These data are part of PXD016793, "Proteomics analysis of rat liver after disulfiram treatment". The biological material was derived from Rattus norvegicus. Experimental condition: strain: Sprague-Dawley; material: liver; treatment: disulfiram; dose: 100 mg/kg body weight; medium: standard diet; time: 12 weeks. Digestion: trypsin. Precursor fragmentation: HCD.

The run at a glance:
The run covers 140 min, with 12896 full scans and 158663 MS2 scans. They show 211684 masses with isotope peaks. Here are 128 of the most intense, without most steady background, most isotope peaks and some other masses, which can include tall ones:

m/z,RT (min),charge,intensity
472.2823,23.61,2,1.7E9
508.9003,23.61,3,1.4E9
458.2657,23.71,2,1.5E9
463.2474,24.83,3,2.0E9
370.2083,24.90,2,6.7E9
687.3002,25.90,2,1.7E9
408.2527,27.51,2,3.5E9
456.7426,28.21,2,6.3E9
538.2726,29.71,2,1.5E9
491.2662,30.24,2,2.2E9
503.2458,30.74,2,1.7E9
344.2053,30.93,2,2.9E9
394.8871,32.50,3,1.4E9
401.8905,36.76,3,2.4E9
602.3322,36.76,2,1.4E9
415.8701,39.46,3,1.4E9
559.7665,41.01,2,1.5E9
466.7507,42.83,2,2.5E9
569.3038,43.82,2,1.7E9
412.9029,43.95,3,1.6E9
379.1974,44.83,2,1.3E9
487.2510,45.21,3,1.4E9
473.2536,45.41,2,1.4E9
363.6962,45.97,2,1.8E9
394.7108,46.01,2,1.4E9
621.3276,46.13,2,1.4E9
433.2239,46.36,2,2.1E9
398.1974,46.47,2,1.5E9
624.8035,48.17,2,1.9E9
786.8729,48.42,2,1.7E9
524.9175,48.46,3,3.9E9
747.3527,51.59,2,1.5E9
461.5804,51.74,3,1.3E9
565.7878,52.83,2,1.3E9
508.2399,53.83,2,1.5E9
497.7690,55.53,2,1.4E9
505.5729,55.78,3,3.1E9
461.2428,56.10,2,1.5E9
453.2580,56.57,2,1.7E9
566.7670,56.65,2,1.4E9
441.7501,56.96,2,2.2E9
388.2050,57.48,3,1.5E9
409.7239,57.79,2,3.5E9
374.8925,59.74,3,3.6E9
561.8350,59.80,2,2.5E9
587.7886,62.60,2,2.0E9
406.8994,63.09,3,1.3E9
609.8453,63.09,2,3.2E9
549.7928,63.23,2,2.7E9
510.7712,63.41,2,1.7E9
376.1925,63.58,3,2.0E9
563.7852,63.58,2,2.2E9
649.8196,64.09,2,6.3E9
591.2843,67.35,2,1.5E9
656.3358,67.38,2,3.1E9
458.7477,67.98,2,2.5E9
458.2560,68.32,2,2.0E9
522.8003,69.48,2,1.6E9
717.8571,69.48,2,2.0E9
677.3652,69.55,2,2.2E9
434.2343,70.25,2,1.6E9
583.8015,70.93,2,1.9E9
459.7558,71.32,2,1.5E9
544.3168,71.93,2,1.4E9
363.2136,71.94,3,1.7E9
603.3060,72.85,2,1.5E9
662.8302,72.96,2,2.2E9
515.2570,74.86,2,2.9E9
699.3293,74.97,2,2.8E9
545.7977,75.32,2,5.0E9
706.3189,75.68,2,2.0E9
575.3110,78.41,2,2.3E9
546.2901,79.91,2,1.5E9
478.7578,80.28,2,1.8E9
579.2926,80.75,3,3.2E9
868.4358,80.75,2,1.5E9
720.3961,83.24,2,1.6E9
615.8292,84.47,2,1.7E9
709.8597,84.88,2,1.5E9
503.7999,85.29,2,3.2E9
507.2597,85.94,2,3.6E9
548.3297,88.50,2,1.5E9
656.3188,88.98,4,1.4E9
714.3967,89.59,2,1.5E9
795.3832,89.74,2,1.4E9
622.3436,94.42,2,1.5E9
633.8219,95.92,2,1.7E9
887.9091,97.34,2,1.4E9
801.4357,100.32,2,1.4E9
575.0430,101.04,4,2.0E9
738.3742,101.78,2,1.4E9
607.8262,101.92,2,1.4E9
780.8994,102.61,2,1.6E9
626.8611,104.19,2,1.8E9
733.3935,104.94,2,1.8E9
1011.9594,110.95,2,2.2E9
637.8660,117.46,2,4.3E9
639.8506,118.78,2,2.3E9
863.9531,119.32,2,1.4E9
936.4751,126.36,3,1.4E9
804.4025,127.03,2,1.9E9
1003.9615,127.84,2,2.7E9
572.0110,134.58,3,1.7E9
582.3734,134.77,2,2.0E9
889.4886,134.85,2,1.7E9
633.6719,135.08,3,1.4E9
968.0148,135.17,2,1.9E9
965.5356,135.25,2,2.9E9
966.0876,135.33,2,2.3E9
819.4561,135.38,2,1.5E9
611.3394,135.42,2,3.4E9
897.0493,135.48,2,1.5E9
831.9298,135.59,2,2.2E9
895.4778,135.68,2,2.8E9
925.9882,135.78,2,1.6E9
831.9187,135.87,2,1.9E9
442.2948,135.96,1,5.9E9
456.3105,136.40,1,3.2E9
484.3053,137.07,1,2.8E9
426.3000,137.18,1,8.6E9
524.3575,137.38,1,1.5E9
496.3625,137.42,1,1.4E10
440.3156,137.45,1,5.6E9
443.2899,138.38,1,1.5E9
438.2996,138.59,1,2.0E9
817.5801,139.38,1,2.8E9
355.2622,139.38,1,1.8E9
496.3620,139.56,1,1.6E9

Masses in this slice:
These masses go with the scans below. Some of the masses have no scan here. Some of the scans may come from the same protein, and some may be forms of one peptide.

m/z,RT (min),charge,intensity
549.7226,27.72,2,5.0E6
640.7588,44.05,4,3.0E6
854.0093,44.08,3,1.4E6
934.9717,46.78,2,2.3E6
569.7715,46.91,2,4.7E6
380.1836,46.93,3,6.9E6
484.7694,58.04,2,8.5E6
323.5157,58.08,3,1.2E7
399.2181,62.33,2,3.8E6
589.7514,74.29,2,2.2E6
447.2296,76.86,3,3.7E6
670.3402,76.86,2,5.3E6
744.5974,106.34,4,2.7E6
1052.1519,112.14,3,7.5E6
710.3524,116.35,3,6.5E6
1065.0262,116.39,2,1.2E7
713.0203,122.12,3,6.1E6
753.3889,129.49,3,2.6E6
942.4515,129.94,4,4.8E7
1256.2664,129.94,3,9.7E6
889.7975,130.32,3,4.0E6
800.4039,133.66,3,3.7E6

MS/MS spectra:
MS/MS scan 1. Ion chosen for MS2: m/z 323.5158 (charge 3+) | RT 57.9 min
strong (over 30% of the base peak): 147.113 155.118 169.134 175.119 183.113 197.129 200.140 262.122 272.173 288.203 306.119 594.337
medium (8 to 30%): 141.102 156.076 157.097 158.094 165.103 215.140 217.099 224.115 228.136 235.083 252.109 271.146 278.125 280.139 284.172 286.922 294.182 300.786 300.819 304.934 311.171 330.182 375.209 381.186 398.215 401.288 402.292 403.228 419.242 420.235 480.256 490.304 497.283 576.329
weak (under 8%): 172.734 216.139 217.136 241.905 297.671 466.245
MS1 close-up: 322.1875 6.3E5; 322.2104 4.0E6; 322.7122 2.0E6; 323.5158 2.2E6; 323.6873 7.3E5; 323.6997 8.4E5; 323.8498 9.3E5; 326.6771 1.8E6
Possible identities:
* FNIPVNHK (confidence 0.99)
Protein: Complement factor I (Cfi, Q9WUW3)
Peaks accounted for: 147.113: y1; 284.172: y2; 398.215: y3; 497.283: y4; 594.337: y5; 297.671: y5^2; 262.122: b2; 381.186: y3-NH3; 480.256: y4-NH3

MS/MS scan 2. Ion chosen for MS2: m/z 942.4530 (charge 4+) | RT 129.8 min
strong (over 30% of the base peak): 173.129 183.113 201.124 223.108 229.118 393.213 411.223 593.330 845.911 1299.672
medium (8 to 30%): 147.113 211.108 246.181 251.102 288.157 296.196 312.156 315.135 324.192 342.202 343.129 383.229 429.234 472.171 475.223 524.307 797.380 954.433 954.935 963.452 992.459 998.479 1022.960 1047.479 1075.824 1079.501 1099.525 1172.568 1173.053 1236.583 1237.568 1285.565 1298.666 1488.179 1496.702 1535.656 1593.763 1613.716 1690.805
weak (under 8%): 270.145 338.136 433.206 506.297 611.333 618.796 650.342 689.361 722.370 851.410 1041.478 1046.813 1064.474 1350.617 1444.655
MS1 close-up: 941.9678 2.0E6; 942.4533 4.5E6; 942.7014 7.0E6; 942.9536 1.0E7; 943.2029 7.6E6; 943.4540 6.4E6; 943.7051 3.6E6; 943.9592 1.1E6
Possible identities:
* EVLSISYSSTNLEWLHGC[Carbamidomethyl]PPPYHTFEEPSYVK (confidence 0.99)
Protein: Cytochrome c oxidase subunit 1 (Mt-co1, P05503)
Peaks accounted for: 147.113: y1; 246.181: y2; 593.330: y5; 722.370: y6; 851.410: y7; 998.479: y8; 1099.525: y9; 1236.583: y10; 618.796: y10^2; 1496.702: y12; 1593.763: y13; 797.380: y13^2; 1690.805: y14; 845.911: y14^2; 954.433: y16^2; 1022.960: y17^2; 1079.501: y18^2; 1350.617: y22^2; 1444.655: y24^2; 963.452: y24^3; 1488.179: y25^2; 992.459: y25^3; 1046.813: y26^3; 1075.824: y27^3; 229.118: b2; 342.202: b3; 429.234: b4; 211.108: b2-H2O; 324.192: b3-H2O; 411.223: b4-H2O; 524.307: b5-H2O; 611.333: b6-H2O; 201.124: a2; 223.108: internal-SY-CO; 251.102: internal-SY; 270.145: internal-SIS-H2O; 288.157: internal-SIS; 338.136: internal-SYS; 954.935: y16^2 isotope

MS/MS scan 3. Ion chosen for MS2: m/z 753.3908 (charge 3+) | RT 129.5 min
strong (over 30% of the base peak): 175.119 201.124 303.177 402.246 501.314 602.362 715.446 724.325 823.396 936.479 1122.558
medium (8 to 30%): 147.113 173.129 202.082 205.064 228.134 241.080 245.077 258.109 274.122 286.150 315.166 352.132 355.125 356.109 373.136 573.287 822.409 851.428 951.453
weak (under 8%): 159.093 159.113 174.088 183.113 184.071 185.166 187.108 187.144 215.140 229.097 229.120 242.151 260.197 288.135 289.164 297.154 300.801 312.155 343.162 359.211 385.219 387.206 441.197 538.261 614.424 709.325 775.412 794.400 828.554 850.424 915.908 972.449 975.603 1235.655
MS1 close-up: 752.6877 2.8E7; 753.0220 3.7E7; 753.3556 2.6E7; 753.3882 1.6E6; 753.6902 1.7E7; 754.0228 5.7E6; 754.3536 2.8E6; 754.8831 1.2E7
Possible identities:
* TLHQGDGLEC[Carbamidomethyl]TAM[Oxidation]TIQILLK (confidence 0.90)
Protein: Coatomer subunit epsilon (Cope, A6KA59)
Peaks accounted for: 147.113: y1; 260.197: y2; 187.144: y3^2; 614.424: y5; 828.554: y7; 775.412: y13^2; 215.140: b2; 709.325: b7; 822.409: b8; 951.453: b9

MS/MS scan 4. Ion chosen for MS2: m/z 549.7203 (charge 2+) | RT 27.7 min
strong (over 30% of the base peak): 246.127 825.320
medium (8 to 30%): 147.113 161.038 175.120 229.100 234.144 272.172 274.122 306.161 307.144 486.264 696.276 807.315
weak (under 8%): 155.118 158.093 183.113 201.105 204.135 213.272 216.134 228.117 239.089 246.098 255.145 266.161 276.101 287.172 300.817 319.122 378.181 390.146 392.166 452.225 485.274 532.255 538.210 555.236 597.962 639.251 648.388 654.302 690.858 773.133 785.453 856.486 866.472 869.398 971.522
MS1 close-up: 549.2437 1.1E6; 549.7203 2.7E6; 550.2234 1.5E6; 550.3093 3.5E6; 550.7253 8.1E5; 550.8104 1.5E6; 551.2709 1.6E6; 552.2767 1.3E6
Possible identities:
* C[Carbamidomethyl]IEGTC[Carbamidomethyl]AC[Carbamidomethyl]K (confidence 0.99)
Protein: Complement factor I (Cfi, Q9WUW3)
Peaks accounted for: 147.113: y1; 307.144: y2; 378.181: y3; 538.210: y4; 639.251: y5; 696.276: y6; 825.320: y7; 274.122: b2; 807.315: y7-H2O; 246.127: a2; 390.146: internal-GTC[Carbamidomethyl]A
Probable co-eluting peptide: KDAHSTLLSK, 2+, precursor 550.31. Ions: 234.144: y2; 452.225: b4; 648.388: y6; 785.453: y7; 856.486: y8; 866.472: b8

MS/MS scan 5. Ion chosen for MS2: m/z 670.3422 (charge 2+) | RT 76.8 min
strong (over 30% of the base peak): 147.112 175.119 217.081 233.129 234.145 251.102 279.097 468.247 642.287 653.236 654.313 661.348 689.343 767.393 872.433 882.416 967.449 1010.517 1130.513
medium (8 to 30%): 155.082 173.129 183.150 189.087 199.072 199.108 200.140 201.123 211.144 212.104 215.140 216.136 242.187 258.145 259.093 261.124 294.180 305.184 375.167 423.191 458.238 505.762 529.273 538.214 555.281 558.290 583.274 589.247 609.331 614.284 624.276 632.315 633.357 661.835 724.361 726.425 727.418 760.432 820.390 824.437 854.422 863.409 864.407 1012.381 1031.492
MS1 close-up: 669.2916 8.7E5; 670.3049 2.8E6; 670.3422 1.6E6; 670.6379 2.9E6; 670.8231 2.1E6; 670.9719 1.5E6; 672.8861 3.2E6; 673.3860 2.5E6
Possible identities:
* ESIKDLADYASK (confidence 0.99)
Protein: Ubiquitin conjugation factor E4 A (Ube4a, Q6P7A2)
Peaks accounted for: 147.112: y1; 234.145: y2; 305.184: y3; 468.247: y4; 583.274: y5; 654.313: y6; 767.393: y7; 882.416: y8; 1010.517: y9; 505.762: y9^2; 217.081: b2; 872.433: b8; 216.136: y2-H2O; 864.407: y8-H2O; 199.072: b2-H2O; 555.281: b5-H2O; 854.422: b8-H2O; 189.087: a2; 661.348: p-H2O^2; 661.835: p-NH3^2

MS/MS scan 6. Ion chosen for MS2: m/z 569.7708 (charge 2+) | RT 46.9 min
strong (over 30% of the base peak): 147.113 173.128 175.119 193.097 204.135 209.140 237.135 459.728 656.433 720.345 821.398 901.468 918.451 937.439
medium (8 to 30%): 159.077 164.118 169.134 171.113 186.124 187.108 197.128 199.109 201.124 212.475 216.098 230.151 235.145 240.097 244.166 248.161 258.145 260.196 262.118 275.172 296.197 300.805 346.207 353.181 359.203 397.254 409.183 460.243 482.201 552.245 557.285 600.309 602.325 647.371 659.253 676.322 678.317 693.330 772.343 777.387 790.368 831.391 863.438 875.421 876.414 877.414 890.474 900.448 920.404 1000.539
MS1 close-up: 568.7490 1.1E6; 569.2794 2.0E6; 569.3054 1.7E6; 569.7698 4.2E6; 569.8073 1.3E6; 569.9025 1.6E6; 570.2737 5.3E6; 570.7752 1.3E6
Possible identities:
* GYPTYC[Carbamidomethyl]HLK (confidence 0.99)
Protein: Complement factor I (Cfi, Q9WUW3)
Peaks accounted for: 147.113: y1; 260.196: y2; 397.254: y3; 557.285: y4; 720.345: y5; 821.398: y6; 918.451: y7; 459.728: y7^2; 900.448: y7-H2O; 193.097: a2; 772.343: internal-PTYC[Carbamidomethyl]HL
Probable co-eluting peptide: HVGDLGNVAAGK, 2+, precursor 569.31. Ions: 204.135: y2; 237.135: b2; 275.172: y3; 346.207: y4; 409.183: b4; 693.330: b7; 863.438: b9; 901.468: y10; 1000.539: y11

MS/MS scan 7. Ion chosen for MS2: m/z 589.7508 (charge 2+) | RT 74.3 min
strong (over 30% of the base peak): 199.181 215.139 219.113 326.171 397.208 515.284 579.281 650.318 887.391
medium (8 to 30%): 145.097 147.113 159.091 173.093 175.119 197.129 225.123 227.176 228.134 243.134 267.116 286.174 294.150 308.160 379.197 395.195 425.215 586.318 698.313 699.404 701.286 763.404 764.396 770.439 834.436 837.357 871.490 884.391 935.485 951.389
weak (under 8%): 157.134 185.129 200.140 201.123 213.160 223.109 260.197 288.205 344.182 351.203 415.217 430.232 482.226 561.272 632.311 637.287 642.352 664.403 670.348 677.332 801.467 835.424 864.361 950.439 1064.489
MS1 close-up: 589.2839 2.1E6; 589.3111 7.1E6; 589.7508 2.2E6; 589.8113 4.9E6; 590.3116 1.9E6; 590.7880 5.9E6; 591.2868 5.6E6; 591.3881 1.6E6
Possible identities:
* YMWGTDSYR (confidence 0.90)
Protein: Ubiquitin conjugation factor E4 A (Ube4a, Q6P7A2)
Peaks accounted for: 175.119: y1; 425.215: y3; 698.313: y6; 884.391: y7; 267.116: a2; 159.091: Imm-W
Probable co-eluting peptide: EITALAPSTM[Oxidation]K, 2+, precursor 589.31. Ions: 147.113: y1; 243.134: b2; 294.150: y2; 344.182: b3; 395.195: y3; 415.217: b4; 482.226: y4; 579.281: y5; 650.318: y6; 763.404: y7; 834.436: y8; 935.485: y9

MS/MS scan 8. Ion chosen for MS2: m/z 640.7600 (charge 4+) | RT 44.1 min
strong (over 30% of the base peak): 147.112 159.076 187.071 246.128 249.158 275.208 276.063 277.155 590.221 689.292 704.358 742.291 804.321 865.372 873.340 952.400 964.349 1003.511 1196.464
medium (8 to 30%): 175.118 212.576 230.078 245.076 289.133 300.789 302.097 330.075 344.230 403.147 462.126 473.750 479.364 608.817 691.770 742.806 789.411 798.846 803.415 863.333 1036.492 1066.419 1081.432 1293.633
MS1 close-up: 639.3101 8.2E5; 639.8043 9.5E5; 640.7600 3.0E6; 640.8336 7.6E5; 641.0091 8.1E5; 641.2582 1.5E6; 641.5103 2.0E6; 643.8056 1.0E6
Possible identities:
* KC[Carbamidomethyl]N[Deamidated]GEVDC[Carbamidomethyl]ITGEDESGC[Carbamidomethyl]EEDKK (confidence 0.95)
Protein: Complement factor I (Cfi, Q9WUW3)
Peaks accounted for: 147.112: y1; 275.208: y2; 865.372: y7; 952.400: y8; 1081.432: y9; 1196.464: y10; 691.770: y12^2; 742.291: y13^2; 798.846: y14^2; 289.133: b2; 590.221: b5; 689.292: b6; 804.321: b7; 964.349: b8; 159.076: internal-TG; 187.071: internal-GE; 245.076: internal-ED; 276.063: internal-C[Carbamidomethyl]N[Deamidated]; 302.097: internal-N[Deamidated]GE; 403.147: internal-TGED; 462.126: internal-C[Carbamidomethyl]N[Deamidated]GE

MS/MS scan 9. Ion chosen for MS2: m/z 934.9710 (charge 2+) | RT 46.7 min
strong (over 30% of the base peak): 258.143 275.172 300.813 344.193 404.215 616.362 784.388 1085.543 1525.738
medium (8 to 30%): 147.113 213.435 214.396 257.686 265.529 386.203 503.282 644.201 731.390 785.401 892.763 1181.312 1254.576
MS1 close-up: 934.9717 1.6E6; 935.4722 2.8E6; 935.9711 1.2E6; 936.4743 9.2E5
Possible identities:
* KNTPASGQPQEDLVEQK (confidence 0.99)
Protein: Complement factor I (Cfi, Q9WUW3)
Peaks accounted for: 147.113: y1; 275.172: y2; 404.215: y3; 503.282: y4; 616.362: y5; 731.390: y6; 1085.543: y9; 1525.738: y14; 344.193: b3; 784.388: b8; 258.143: y2-NH3; 386.203: y3-H2O

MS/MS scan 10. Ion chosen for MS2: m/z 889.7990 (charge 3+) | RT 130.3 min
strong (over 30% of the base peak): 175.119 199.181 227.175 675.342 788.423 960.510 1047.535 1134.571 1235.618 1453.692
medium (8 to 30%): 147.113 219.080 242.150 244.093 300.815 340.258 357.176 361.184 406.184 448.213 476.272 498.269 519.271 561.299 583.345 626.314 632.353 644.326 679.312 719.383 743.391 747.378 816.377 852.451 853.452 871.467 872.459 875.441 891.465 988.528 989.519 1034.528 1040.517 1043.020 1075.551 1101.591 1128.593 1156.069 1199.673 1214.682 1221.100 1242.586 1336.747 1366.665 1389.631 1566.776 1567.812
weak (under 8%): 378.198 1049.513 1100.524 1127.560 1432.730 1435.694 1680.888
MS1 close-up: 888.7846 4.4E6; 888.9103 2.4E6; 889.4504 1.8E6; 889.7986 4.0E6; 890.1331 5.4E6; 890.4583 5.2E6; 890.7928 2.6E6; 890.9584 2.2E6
Possible identities:
* LLLQDPGNHLISMTSSATLNLSADR (confidence 0.99)
Protein: Ubiquitin conjugation factor E4 A (Ube4a, Q6P7A2)
Peaks accounted for: 175.119: y1; 361.184: y3; 448.213: y4; 561.299: y5; 675.342: y6; 788.423: y7; 960.510: y9; 1047.535: y10; 1134.571: y11; 1235.618: y12; 1366.665: y13; 1453.692: y14; 1566.776: y15; 1043.020: y20^2; 1100.524: y21^2; 1221.100: y23^2; 227.175: b2; 340.258: b3; 583.345: b5; 988.528: b9; 1101.591: b10; 1214.682: b11; 871.467: y8-H2O; 872.459: y8-NH3; 1435.694: y14-H2O; 1156.069: y22-NH3^2; 199.181: a2; 219.080: internal-SM; 242.150: internal-LQ; 244.093: internal-QD; 357.176: internal-LQD; 406.184: internal-PGNH; 632.353: internal-PGNHLI

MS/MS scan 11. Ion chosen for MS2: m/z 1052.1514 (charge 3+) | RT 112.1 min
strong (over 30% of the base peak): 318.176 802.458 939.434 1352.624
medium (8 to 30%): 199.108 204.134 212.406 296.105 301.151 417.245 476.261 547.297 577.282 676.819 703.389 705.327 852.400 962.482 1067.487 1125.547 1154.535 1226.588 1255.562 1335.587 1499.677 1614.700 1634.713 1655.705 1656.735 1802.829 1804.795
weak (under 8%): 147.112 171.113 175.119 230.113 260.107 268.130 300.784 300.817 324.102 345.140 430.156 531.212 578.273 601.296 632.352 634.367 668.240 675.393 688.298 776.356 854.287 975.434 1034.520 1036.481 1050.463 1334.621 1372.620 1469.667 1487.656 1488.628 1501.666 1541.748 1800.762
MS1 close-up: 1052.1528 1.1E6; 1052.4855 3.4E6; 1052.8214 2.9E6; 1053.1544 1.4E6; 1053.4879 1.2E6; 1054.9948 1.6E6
Possible identities:
* APHGLAGVVC[Carbamidomethyl]YTQDADFPTSQSFQC[Carbamidomethyl]VNGK (confidence 0.99)
Protein: Complement factor I (Cfi, Q9WUW3)
Peaks accounted for: 147.112: y1; 204.134: y2; 318.176: y3; 417.245: y4; 577.282: y5; 705.327: y6; 852.400: y7; 939.434: y8; 1067.487: y9; 1154.535: y10; 1255.562: y11; 1352.624: y12; 676.819: y12^2; 1499.677: y13; 1614.700: y14; 1800.762: y16; 476.261: b5; 547.297: b6; 703.389: b8; 802.458: b9; 962.482: b10; 1125.547: b11; 1226.588: b12; 1469.667: b14; 1802.829: b17; 301.151: y3-NH3; 688.298: y6-NH3; 1050.463: y9-NH3; 1334.621: y12-H2O; 1335.587: y12-NH3; 675.393: a8; 171.113: internal-GL; 199.108: internal-PT; 230.113: internal-TQ; 260.107: internal-VC[Carbamidomethyl]; 296.105: internal-C[Carbamidomethyl]Y-CO; 324.102: internal-C[Carbamidomethyl]Y; 345.140: internal-TQD; 430.156: internal-QDAD

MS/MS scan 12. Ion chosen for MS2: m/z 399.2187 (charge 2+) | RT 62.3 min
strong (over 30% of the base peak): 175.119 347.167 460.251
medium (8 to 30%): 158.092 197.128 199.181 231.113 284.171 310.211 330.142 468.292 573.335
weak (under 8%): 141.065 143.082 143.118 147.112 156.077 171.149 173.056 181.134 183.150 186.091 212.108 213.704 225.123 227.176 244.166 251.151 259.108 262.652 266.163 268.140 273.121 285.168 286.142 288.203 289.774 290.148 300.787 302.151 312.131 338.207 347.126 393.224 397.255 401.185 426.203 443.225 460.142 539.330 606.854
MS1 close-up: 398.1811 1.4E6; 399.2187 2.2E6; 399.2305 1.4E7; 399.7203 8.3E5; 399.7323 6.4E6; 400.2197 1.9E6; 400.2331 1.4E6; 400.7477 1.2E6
Possible identities:
* [Gln->pyro-Glu]-QFAAIHK (confidence 0.99)
Protein: Ubiquitin conjugation factor E4 A (Ube4a, Q6P7A2)
Peaks accounted for: 147.112: y1; 284.171: y2; 397.255: y3; 468.292: y4; 539.330: y5; 259.108: b2; 330.142: b3; 401.185: b4; 266.163: y2-H2O; 312.131: b3-H2O; 231.113: a2; 302.151: a3

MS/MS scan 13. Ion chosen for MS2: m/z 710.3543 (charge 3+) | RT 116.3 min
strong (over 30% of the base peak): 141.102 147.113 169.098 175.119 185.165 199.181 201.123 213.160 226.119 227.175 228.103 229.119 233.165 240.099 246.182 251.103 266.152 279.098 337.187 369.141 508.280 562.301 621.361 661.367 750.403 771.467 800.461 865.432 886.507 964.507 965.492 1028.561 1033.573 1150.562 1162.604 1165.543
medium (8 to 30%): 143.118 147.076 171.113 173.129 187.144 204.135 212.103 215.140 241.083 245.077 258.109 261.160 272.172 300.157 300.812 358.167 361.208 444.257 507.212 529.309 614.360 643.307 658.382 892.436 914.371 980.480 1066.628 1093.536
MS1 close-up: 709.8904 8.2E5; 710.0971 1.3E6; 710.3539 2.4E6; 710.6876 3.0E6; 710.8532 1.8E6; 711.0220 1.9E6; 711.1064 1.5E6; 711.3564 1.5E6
Possible identities:
* APPAPGAVSGSSGEVDELFDVK (confidence 0.99)
Protein: Coatomer subunit epsilon (Cope, A6KA59)
Peaks accounted for: 147.113: y1; 246.182: y2; 361.208: y3; 508.280: y4; 621.361: y5; 750.403: y6; 865.432: y7; 964.507: y8; 1093.536: y9; 1150.562: y10; 169.098: b2; 266.152: b3; 337.187: b4; 562.301: b7; 661.367: b8; 1165.543: b14; 141.102: a2; 226.119: internal-APG

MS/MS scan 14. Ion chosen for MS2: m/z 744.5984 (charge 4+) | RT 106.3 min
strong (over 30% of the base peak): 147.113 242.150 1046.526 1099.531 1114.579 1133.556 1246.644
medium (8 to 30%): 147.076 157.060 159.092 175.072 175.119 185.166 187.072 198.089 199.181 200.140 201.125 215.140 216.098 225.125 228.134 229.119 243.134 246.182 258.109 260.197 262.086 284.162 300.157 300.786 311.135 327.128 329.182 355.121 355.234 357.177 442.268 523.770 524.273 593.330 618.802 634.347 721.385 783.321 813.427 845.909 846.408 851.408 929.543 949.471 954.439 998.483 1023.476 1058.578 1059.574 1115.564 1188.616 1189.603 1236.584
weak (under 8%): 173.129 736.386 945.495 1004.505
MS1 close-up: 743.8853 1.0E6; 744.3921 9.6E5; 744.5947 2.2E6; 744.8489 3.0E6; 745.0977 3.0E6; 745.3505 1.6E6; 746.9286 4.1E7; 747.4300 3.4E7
Relative to scan 2, the neutral mass is about 791.42 Da lighter. The peaks in common include scan 2's y5, y7, y8, y9, y10, y10^2, y14^2 and y16^2.
Possible identities:
* SSTNLEWLHGC[Carbamidomethyl]PPPYHTFEEPSYVK (confidence 0.90)
Protein: Cytochrome c oxidase subunit 1 (Mt-co1, P05503)
Peaks accounted for: 147.113: y1; 246.182: y2; 593.330: y5; 851.408: y7; 998.483: y8; 1099.531: y9; 1236.584: y10; 618.802: y10^2; 845.909: y14^2; 954.439: y16^2; 175.072: b2; 157.060: b2-H2O; 258.109: b3-H2O; 147.076: a2; 329.182: internal-TNL; 355.121: internal-HGC[Carbamidomethyl]; 357.177: internal-NLE; 159.092: Imm-W; 846.408: y14^2 isotope

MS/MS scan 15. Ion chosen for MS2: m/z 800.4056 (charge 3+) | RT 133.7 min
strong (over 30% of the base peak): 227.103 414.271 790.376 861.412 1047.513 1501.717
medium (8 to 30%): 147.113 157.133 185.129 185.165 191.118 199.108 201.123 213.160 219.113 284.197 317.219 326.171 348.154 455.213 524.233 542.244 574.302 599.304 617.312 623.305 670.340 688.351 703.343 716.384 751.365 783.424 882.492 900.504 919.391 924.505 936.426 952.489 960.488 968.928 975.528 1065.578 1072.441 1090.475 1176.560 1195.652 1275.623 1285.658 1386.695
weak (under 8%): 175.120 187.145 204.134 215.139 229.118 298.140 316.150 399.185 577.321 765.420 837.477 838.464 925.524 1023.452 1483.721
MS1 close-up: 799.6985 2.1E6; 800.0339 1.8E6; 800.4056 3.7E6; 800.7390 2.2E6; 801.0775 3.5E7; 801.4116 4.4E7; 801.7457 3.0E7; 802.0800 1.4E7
Possible identities:
* FHNIM[Oxidation]SNETIGTLSFLTSEIK isolated at M+1 (confidence 0.80)
* none of these (confidence 0.20)
Protein: Ubiquitin conjugation factor E4 A (Ube4a, Q6P7A2), if the peptide is right
Peaks accounted for: 147.113: y1; 577.321: y5; 837.477: y7; 924.505: y8; 1195.652: y11; 399.185: b3; 1090.475: b9; 1072.441: b9-H2O

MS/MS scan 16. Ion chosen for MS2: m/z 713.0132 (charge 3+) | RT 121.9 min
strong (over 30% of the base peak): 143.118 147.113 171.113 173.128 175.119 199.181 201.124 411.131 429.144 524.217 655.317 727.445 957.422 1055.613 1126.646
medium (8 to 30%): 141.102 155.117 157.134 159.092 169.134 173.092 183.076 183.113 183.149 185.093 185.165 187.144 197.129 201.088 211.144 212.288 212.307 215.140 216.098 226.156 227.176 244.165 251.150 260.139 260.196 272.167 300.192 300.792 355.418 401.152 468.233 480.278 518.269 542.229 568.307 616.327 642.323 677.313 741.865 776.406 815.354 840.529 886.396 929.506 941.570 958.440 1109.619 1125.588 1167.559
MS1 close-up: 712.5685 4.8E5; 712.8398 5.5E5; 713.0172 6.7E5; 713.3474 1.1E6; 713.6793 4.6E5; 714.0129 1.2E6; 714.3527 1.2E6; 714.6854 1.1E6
Possible identities:
* C[Pyro-carbamidomethyl]SPTLLLLNGQAAC[Carbamidomethyl]HSAQGR (confidence 0.35)
* none of these (confidence 0.65)
Protein: Coatomer subunit epsilon (Cope, A6KA59), if the peptide is right
Peaks accounted for: 175.119: y1; 518.269: y5; 815.354: y7; 886.396: y8; 741.865: y14^2; 429.144: b4; 542.229: b5; 655.317: b6; 411.131: b4-H2O; 524.217: b5-H2O; 401.152: a4

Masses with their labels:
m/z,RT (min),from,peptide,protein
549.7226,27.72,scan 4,C[Carbamidomethyl]IEGTC[Carbamidomethyl]AC[Carbamidomethyl]K,Cfi
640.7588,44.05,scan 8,KC[Carbamidomethyl]N[Deamidated]GEVDC[Carbamidomethyl]ITGEDESGC[Carbamidomethyl]EEDKK,Cfi
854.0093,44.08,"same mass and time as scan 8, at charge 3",KC[Carbamidomethyl]N[Deamidated]GEVDC[Carbamidomethyl]ITGEDESGC[Carbamidomethyl]EEDKK,Cfi
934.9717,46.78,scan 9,KNTPASGQPQEDLVEQK,Cfi
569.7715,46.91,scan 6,GYPTYC[Carbamidomethyl]HLK,Cfi
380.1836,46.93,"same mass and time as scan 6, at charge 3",GYPTYC[Carbamidomethyl]HLK,Cfi
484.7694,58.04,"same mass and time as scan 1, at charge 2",FNIPVNHK,Cfi
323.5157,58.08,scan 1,FNIPVNHK,Cfi
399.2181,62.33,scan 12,[Gln->pyro-Glu]-QFAAIHK,Ube4a
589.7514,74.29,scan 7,YMWGTDSYR,Ube4a
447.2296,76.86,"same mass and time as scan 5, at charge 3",ESIKDLADYASK,Ube4a
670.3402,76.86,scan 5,ESIKDLADYASK,Ube4a
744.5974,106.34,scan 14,SSTNLEWLHGC[Carbamidomethyl]PPPYHTFEEPSYVK,Mt-co1
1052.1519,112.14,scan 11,APHGLAGVVC[Carbamidomethyl]YTQDADFPTSQSFQC[Carbamidomethyl]VNGK,Cfi
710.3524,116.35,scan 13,APPAPGAVSGSSGEVDELFDVK,Cope
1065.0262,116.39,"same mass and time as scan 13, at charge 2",APPAPGAVSGSSGEVDELFDVK,Cope
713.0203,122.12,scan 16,C[Pyro-carbamidomethyl]SPTLLLLNGQAAC[Carbamidomethyl]HSAQGR (only a guess),"Cope, if the peptide is right"
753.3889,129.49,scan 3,TLHQGDGLEC[Carbamidomethyl]TAM[Oxidation]TIQILLK,Cope
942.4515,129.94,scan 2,EVLSISYSSTNLEWLHGC[Carbamidomethyl]PPPYHTFEEPSYVK,Mt-co1
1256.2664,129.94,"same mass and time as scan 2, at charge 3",EVLSISYSSTNLEWLHGC[Carbamidomethyl]PPPYHTFEEPSYVK,Mt-co1
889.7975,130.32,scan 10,LLLQDPGNHLISMTSSATLNLSADR,Ube4a
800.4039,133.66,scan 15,FHNIM[Oxidation]SNETIGTLSFLTSEIK isolated at M+1 (uncertain),"Ube4a, if the peptide is right"

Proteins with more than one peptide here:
- Scans 1, 4, 6, 8, 9 and 11: 6 peptides of Complement factor I (Cfi, Q9WUW3). These scans cover residues 19-35, 57-65, 84-92, 173-180, 210-238 and 282-303 of its 604 residues.
- Scans 2 and 14: 2 peptides of Cytochrome c oxidase subunit 1 (Mt-co1, P05503). These scans cover residues 481-512 of its 514 residues.
- Scans 3 and 13: 2 peptides of Coatomer subunit epsilon (Cope, A6KA59). These scans cover residues 2-23 and 139-158 of its 340 residues. Scan 16 may belong here too.
- Scans 5, 7, 10 and 12: 4 peptides of Ubiquitin conjugation factor E4 A (Ube4a, Q6P7A2). These scans cover residues 27-33, 142-166 and 754-774 of its 1066 residues. Scan 15 may belong here too.